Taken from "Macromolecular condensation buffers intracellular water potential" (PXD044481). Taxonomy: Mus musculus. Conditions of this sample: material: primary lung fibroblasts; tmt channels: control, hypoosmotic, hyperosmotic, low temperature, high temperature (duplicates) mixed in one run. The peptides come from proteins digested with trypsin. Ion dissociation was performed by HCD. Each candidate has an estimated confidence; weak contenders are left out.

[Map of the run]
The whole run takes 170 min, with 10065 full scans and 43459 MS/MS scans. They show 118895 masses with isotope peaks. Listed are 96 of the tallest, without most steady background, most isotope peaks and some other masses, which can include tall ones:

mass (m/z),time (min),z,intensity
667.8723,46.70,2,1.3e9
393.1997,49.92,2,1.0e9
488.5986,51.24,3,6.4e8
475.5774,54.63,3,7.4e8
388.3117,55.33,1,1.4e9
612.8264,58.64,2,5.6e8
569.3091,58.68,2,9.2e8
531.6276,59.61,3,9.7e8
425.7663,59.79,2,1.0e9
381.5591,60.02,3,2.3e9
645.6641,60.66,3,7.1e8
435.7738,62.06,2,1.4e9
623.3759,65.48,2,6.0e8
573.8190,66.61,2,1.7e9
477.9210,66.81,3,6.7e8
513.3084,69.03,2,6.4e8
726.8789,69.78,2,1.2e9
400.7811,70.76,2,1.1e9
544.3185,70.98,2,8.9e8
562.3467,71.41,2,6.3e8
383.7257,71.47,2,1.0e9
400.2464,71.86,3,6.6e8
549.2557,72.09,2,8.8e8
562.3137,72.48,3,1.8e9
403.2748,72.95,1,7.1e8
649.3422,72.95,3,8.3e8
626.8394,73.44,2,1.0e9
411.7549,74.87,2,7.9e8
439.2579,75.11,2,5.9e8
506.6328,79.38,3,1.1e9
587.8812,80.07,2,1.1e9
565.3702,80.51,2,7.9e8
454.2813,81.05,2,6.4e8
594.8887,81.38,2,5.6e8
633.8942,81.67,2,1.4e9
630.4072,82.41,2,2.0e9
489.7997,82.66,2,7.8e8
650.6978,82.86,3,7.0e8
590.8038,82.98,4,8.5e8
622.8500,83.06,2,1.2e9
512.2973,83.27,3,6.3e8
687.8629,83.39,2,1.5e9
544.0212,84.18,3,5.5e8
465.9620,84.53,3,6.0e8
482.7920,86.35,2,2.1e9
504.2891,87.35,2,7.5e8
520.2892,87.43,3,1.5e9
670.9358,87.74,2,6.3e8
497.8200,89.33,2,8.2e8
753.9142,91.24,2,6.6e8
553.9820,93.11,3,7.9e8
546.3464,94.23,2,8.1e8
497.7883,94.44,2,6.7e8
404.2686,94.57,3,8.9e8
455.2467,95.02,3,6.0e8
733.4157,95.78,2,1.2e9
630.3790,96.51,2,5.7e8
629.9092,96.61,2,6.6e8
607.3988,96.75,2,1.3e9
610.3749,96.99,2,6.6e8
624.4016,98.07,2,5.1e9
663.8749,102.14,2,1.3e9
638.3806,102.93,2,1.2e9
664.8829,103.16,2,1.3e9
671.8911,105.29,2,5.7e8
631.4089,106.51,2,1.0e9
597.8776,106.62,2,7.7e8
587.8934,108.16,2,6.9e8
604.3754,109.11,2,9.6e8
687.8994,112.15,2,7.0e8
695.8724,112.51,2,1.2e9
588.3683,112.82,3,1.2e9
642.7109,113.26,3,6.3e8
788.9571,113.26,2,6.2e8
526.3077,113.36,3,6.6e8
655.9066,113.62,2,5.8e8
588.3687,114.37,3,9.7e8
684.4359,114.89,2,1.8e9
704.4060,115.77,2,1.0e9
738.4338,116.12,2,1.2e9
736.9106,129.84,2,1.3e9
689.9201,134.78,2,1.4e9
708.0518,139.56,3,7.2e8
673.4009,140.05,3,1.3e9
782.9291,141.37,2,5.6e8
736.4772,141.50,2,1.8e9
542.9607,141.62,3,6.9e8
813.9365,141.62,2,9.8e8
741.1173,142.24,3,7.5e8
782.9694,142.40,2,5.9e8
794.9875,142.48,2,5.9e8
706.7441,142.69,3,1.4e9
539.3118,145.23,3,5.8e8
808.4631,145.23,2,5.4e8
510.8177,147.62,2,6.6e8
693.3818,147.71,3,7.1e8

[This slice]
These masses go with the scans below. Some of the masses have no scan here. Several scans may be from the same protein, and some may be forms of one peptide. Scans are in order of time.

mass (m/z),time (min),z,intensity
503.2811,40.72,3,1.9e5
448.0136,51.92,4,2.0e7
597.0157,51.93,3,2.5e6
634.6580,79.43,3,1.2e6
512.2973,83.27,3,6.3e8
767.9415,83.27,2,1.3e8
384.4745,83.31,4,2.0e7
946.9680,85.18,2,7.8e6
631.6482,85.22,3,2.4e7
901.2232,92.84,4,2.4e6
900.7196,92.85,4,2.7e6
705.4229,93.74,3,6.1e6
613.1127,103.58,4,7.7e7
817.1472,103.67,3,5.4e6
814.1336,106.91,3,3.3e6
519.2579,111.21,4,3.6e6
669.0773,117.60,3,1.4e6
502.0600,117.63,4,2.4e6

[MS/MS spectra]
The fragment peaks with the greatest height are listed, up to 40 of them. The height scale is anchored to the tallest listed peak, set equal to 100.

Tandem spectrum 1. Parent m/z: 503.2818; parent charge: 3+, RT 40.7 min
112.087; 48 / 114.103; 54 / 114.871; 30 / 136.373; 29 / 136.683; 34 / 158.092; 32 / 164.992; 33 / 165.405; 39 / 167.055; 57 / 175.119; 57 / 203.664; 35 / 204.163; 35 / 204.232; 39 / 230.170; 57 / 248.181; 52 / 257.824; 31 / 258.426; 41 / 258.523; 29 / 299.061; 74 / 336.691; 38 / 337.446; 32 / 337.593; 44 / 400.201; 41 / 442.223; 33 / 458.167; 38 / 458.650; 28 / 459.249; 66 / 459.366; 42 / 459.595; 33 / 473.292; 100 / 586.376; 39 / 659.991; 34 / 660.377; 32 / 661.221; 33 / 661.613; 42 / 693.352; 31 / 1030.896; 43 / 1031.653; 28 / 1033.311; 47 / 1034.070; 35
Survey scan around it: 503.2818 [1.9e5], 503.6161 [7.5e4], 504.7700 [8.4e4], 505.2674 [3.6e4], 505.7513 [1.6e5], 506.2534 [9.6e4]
Peak identities: none made
Proposed peptide: none found

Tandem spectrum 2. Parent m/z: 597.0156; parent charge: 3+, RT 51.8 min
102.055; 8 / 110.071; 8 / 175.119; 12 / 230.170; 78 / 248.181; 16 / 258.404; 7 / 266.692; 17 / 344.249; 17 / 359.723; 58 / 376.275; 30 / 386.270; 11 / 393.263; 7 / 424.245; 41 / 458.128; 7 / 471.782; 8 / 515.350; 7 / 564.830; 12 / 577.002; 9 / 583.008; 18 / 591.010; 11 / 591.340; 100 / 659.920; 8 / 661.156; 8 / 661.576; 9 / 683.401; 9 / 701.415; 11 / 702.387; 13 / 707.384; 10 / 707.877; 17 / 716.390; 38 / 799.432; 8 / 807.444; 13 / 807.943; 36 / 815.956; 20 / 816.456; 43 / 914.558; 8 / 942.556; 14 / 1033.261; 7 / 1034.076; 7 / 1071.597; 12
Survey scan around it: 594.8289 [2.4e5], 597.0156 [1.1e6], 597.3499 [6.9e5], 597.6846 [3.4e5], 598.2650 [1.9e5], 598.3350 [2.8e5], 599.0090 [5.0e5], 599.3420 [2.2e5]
Peak identities: imm. E = 102.055 | intact tag = 230.170 | y(2)++ = 266.692 | y(4)++ = 359.723 | y(1) = 376.275 | b(1) = 386.270 | y(5)++ = 424.245 | b(6)++ = 471.782 | y(2)-NH3 = 515.350 | parent-H2O+++ = 591.010 | parent-NH3+++ = 591.340 | b(4)-NH3 = 683.401 | y(4)-NH3 = 701.415 | y(10)++ = 702.387 | b(10)++ = 707.384 | a(6) = 914.558 | b(6) = 942.556 | b(7) = 1071.597
Proposed peptide: (+229.16)-RQVSIEEGERK(+229.16) (99%)

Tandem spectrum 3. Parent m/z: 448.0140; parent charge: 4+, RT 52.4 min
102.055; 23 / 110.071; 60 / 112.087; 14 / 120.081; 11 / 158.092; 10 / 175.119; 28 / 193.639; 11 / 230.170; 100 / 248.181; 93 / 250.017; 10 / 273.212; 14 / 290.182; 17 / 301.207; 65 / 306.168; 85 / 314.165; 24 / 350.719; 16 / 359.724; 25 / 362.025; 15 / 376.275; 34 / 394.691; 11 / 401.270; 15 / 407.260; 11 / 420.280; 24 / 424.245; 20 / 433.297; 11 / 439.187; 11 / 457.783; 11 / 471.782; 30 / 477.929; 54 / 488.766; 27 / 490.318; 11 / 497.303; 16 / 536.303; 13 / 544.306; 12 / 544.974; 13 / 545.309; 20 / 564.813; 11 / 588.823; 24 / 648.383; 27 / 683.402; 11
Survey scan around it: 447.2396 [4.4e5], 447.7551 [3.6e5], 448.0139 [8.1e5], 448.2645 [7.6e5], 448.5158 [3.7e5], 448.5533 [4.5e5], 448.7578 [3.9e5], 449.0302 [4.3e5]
The same neutral mass as scan 2, in a different charge state. The peaks in common include that scan's b(6)++, y(1), y(4)++ and y(5)++.
Peak identities: imm. E = 102.055 | imm. R-NH3 = 112.087 | b(1)++ = 193.639 | intact tag = 230.170 | b(4)++ = 350.719 | y(4)++ = 359.724 | y(1) = 376.275 | b(5)++ = 407.260 | y(5)++ = 424.245 | b(6)++ = 471.782 | y(6)++ = 488.766 | b(2)-NH3 = 497.303 | b(7)++ = 536.303 | y(7)++ = 545.309 | b(8)++ = 564.813 | y(8)++ = 588.823 | b(4)-NH3 = 683.402
Proposed peptide: (+229.16)-RQVSIEEGERK(+229.16) (99%)

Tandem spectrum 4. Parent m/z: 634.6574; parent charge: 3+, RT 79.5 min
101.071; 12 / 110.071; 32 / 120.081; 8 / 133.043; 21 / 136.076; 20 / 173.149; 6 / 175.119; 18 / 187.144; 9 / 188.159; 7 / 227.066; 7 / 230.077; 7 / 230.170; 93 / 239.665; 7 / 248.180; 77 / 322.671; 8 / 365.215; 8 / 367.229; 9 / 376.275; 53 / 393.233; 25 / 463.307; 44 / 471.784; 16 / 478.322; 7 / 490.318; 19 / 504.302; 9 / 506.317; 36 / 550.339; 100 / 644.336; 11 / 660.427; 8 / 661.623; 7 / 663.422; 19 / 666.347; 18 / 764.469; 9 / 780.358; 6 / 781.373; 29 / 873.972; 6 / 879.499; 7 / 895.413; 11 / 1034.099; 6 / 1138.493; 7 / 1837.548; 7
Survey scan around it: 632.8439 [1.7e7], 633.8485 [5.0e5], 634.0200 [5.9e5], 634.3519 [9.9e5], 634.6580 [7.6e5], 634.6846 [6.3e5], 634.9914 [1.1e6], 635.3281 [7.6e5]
Peak identities: imm. Q = 101.071 | imm. C(cam) = 133.043 | imm. Y = 136.076 | int DN = 230.077 | intact tag = 230.170 | y(1) = 376.275 | b(1) = 393.233 | y(2) = 463.307 | a(2) = 478.322 | b(2) = 506.317 | y(3) = 550.339 | y(4) = 663.422 | b(3) = 666.347 | y(5) = 764.469 | b(4) = 781.373 | y(6) = 879.499 | b(5) = 895.413 | b(7) = 1138.493
Proposed peptide: (+229.16)-YIC(+57.02)DNQDTISSK(+229.16) (99%)

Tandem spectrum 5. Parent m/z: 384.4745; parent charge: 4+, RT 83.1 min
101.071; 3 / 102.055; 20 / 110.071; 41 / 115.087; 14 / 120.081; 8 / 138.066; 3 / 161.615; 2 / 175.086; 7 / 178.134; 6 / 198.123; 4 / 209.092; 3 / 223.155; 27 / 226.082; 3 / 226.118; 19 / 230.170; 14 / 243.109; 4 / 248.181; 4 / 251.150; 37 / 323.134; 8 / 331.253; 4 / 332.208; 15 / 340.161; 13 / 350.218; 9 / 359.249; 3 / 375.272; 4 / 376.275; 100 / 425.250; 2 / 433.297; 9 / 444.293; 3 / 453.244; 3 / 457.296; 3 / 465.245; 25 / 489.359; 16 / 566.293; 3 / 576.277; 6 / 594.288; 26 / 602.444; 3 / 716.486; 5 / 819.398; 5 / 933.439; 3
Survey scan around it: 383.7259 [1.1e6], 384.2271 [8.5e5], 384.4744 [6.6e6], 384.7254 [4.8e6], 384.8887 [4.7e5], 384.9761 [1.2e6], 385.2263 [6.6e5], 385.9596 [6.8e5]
Peak identities: imm. Q = 101.071 | imm. E = 102.055 | imm. H = 110.071 | int PQ-CO = 198.123 | a(2) = 223.155 | int PQ = 226.118 | intact tag = 230.170 | int QN = 243.109 | b(2) = 251.150 | b(3)-H2O = 332.208 | int PQN = 340.161 | b(3) = 350.218 | y(1)-NH3 = 359.249 | y(1) = 376.275 | int PQNL = 453.244 | b(4) = 465.245 | y(2) = 489.359 | a(5) = 566.293 | b(5)-H2O = 576.277 | b(5) = 594.288 | y(3) = 602.444 | y(4) = 716.486 | b(7) = 819.398 | b(8) = 933.439
Proposed peptide: HLVDEPQNLIK(+229.16) (99%)

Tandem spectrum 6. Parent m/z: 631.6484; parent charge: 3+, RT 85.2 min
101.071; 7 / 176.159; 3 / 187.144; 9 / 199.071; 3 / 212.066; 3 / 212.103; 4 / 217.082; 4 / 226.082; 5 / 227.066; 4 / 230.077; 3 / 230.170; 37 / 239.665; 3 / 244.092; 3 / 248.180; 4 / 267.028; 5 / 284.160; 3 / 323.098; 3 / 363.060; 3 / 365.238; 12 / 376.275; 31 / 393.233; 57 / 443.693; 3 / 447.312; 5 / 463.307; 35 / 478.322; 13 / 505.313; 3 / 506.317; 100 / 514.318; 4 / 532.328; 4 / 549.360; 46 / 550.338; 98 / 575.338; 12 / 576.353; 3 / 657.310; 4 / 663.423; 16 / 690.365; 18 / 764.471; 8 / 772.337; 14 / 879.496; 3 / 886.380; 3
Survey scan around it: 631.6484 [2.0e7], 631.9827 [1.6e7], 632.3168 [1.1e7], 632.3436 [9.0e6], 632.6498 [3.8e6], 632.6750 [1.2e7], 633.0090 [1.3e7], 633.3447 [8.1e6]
Against scan 4, this peptide measures about 9.03 Da lighter. Recurring here: that scan's b(1), b(2), y(1), y(2), y(3), y(4), y(5) and y(6). Shifted by that mass: that scan's b(3) to 657.310, b(4) to 772.337, b(5) to 886.380.
Peak identities: imm. Q = 101.071 | int DT-H2O = 199.071 | int DT = 217.082 | int DN = 230.077 | intact tag = 230.170 | int QD = 244.092 | int C(+47.98)D = 267.028 | a(1) = 365.238 | y(1) = 376.275 | b(1) = 393.233 | y(2) = 463.307 | a(2) = 478.322 | b(2) = 506.317 | y(3)-H2O = 532.328 | y(3) = 550.338 | b(3) = 657.310 | y(4) = 663.423 | y(5) = 764.471 | b(4) = 772.337 | y(6) = 879.496 | b(5) = 886.380
Proposed peptide: (+229.16)-YIC(+47.98)DNQDTISSK(+229.16) (90%)

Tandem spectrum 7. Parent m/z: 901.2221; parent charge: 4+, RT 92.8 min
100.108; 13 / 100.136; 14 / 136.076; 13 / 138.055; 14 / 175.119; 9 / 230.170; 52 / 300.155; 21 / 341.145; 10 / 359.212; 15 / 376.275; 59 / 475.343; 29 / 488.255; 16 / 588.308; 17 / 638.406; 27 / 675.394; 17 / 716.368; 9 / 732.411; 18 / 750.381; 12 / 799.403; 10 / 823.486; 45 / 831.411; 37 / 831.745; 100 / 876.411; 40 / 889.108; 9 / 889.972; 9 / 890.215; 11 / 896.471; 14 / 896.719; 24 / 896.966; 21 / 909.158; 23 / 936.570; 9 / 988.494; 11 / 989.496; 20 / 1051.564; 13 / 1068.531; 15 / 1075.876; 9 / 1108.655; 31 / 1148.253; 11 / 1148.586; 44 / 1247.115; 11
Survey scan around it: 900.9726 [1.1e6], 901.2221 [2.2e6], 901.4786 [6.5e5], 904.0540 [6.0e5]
Peak identities: imm. Y = 136.076 | intact tag = 230.170 | int PQD = 341.145 | b(1) = 359.212 | y(1) = 376.275 | y(2) = 475.343 | b(2) = 488.255 | y(3) = 638.406 | b(12)++ = 750.381 | y(5) = 823.486 | b(22)+++ = 831.411 | b(22)+++ isotope = 831.745 | b(6) = 876.411 | parent-NH3++++ = 896.471 | parent-NH3++++ isotope = 896.719 | parent-NH3++++ 2nd isotope = 896.966 | y(6) = 936.570 | b(7) = 989.496 | b(8)-H2O = 1068.531 | y(8) = 1108.655
Proposed peptide: (+229.16)-EEATSELPGAERPGRPASSPQDATIGQYVK(+229.16) isolated at M+2 (45%) / (+229.16)-EEATSELPGAERPGRPASSPQ(+0.98)DATIGQYVK(+229.16) isolated at M+1 (45%)
The extra dalton could be deamidation or an isotope peak.

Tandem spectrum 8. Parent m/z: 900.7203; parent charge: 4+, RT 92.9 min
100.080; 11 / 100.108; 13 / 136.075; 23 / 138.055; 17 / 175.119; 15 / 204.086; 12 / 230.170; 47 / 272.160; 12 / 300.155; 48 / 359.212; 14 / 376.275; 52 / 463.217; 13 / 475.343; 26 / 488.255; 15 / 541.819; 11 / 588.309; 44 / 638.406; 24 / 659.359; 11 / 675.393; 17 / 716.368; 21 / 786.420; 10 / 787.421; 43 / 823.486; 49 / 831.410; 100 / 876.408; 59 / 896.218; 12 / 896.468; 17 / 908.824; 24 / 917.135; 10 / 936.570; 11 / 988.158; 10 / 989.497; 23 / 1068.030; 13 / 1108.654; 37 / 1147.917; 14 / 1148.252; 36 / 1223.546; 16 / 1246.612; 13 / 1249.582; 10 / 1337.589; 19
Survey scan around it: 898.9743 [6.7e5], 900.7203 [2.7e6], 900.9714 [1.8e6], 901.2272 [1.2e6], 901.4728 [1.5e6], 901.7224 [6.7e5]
Peak identities: imm. Y = 136.075 | intact tag = 230.170 | int TIG = 272.160 | b(1) = 359.212 | y(1) = 376.275 | y(2) = 475.343 | b(2) = 488.255 | y(3) = 638.406 | y(5) = 823.486 | b(22)+++ = 831.410 | b(6) = 876.408 | parent-H2O++++ = 896.218 | parent-NH3++++ = 896.468 | y(24)+++ = 908.824 | y(6) = 936.570 | b(27)+++ = 988.158 | b(7) = 989.497 | b(19)-NH3++ = 1068.030 | y(8) = 1108.654 | b(22)++ = 1246.612
Proposed peptide: (+229.16)-EEATSELPGAERPGRPASSPQDATIGQYVK(+229.16) (90%)

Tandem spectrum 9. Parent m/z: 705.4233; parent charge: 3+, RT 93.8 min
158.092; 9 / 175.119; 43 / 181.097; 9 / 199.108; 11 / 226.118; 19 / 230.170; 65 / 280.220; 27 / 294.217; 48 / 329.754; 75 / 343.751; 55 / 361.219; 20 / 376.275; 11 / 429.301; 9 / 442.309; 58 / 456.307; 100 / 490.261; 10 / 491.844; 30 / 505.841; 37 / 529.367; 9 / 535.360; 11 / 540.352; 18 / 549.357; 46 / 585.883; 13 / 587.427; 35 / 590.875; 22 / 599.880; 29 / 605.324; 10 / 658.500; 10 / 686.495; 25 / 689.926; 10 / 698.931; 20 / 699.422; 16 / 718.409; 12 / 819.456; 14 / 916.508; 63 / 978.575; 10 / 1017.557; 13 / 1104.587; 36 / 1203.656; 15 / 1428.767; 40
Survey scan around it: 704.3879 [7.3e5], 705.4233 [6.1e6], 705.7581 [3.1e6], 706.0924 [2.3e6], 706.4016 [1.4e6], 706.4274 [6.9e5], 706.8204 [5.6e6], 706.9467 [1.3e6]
Peak identities: none made
Proposed peptide: not identified

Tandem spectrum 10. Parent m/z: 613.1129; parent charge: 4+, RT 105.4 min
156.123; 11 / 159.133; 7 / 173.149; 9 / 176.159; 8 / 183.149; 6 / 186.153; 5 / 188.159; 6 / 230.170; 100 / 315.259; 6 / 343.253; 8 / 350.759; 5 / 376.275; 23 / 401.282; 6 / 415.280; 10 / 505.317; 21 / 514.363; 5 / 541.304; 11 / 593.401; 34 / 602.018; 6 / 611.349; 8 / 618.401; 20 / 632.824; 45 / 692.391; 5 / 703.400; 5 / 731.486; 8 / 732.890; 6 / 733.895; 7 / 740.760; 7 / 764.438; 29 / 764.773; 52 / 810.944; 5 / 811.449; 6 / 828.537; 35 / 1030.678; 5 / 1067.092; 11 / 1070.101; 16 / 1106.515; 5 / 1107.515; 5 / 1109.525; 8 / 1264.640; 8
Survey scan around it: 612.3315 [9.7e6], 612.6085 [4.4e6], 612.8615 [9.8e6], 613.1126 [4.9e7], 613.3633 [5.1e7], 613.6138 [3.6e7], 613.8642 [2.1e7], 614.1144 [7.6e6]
Peak identities: intact tag = 230.170 | a(1) = 315.259 | b(1) = 343.253 | b(2)++ = 350.759 | y(1) = 376.275 | b(3)++ = 415.280 | y(2) = 505.317 | b(7)+++ = 541.304 | y(6)++ = 593.401 | b(9)+++ = 611.349 | y(3) = 618.401 | b(6)++ = 632.824 | y(4) = 731.486 | y(9)++ = 810.944 | b(7)++ = 811.449 | y(5) = 828.537 | b(6) = 1264.640
Proposed peptide: (+229.16)-LK(+229.16)EC(+57.02)C(+57.02)DK(+229.16)PLLEK(+229.16) (99%)

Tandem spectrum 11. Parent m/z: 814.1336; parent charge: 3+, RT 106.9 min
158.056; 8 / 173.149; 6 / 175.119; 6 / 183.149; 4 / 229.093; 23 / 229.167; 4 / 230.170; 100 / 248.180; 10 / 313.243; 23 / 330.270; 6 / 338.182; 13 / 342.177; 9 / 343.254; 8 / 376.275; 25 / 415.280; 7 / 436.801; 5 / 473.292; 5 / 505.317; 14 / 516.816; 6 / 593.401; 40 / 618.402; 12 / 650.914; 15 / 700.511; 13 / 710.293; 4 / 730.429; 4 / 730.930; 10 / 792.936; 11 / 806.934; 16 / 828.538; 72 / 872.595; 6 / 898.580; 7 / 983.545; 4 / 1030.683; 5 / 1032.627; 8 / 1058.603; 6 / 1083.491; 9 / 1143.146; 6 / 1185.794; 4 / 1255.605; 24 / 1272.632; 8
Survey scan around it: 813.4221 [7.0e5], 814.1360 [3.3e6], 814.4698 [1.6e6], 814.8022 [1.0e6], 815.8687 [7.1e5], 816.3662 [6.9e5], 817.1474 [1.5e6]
Against scan 10, the neutral mass is about 9.04 Da lighter. The peaks in common include scan 10's b(1), b(3)++, y(1), y(2), y(3), y(5) and y(6)++. Shifted by that mass, divided by the ion's charge: that scan's b(6) to 1255.605, b(7)++ to 806.934.
Peak identities: intact tag = 230.170 | b(1) = 343.254 | y(1) = 376.275 | b(3)++ = 415.280 | int DK(+229.16) = 473.292 | y(2) = 505.317 | y(6)++ = 593.401 | y(3) = 618.402 | y(7)++ = 650.914 | b(2) = 700.511 | b(7)++ = 806.934 | y(5) = 828.538 | y(6) = 1185.794 | b(6) = 1255.605
Proposed peptide: (+229.16)-LK(+229.16)EC(+57.02)C(+47.98)DK(+229.16)PLLEK(+229.16) (90%)

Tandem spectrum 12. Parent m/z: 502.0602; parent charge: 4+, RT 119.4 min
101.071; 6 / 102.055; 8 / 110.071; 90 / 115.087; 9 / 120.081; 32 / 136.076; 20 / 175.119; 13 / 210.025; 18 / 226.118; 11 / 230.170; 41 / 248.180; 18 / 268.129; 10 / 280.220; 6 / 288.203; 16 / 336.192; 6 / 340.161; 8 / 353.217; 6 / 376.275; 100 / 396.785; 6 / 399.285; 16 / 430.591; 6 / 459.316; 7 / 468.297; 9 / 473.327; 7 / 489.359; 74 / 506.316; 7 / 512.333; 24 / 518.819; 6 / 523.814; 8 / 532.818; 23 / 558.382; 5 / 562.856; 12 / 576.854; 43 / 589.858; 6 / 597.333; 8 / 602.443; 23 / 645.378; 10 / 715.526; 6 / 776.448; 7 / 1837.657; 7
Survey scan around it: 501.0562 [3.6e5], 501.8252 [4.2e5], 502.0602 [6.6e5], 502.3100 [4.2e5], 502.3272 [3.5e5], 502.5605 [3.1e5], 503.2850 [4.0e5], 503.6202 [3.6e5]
Relative to scan 5, the neutral mass is about 470.34 Da heavier. The peaks in common include scan 5's y(1), y(2) and y(3).
Peak identities: imm. Q = 101.071 | imm. E = 102.055 | imm. H = 110.071 | int PQ = 226.118 | intact tag = 230.170 | int PQN = 340.161 | y(1) = 376.275 | b(6)++ = 468.297 | y(2) = 489.359 | b(7)-H2O++ = 523.814 | b(7)++ = 532.818 | y(3) = 602.443 | b(9)++ = 645.378
Proposed peptide: LK(+229.16)HLVDEPQNLIK(+229.16) (99%)

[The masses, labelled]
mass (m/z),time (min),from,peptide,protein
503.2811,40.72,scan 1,unassigned,-
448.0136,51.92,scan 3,(+229.16)-RQVSIEEGERK(+229.16),Rab6a
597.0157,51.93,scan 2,(+229.16)-RQVSIEEGERK(+229.16),Rab6a
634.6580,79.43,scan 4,(+229.16)-YIC(+57.02)DNQDTISSK(+229.16),"ALB of Bos taurus, a contaminant"
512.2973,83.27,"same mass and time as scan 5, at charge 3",HLVDEPQNLIK(+229.16),"ALB of Bos taurus, a contaminant"
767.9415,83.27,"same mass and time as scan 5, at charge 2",HLVDEPQNLIK(+229.16),"ALB of Bos taurus, a contaminant"
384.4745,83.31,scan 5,HLVDEPQNLIK(+229.16),"ALB of Bos taurus, a contaminant"
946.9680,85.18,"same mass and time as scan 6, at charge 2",(+229.16)-YIC(+47.98)DNQDTISSK(+229.16),"ALB of Bos taurus, a contaminant"
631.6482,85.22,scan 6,(+229.16)-YIC(+47.98)DNQDTISSK(+229.16),"ALB of Bos taurus, a contaminant"
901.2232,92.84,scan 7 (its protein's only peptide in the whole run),(+229.16)-EEATSELPGAERPGRPASSPQDATIGQYVK(+229.16) isolated at M+2 (uncertain),Kank4 (rests on one peptide)
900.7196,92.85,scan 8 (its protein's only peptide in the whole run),(+229.16)-EEATSELPGAERPGRPASSPQDATIGQYVK(+229.16),Kank4 (rests on one peptide)
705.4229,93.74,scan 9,unassigned,-
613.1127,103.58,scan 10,(+229.16)-LK(+229.16)EC(+57.02)C(+57.02)DK(+229.16)PLLEK(+229.16),"ALB of Bos taurus, a contaminant"
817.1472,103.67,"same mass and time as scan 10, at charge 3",(+229.16)-LK(+229.16)EC(+57.02)C(+57.02)DK(+229.16)PLLEK(+229.16),"ALB of Bos taurus, a contaminant"
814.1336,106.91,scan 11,(+229.16)-LK(+229.16)EC(+57.02)C(+47.98)DK(+229.16)PLLEK(+229.16),"ALB of Bos taurus, a contaminant"
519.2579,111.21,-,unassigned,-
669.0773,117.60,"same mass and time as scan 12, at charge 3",LK(+229.16)HLVDEPQNLIK(+229.16),"ALB of Bos taurus, a contaminant"
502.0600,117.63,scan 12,LK(+229.16)HLVDEPQNLIK(+229.16),"ALB of Bos taurus, a contaminant"

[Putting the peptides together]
- Scans 4, 5, 6, 10, 11 and 12: 4 peptides of Albumin (ALB, P02769, Bos taurus), a common contaminant. These scans cover residues 286-309 and 400-412 of its 607 residues.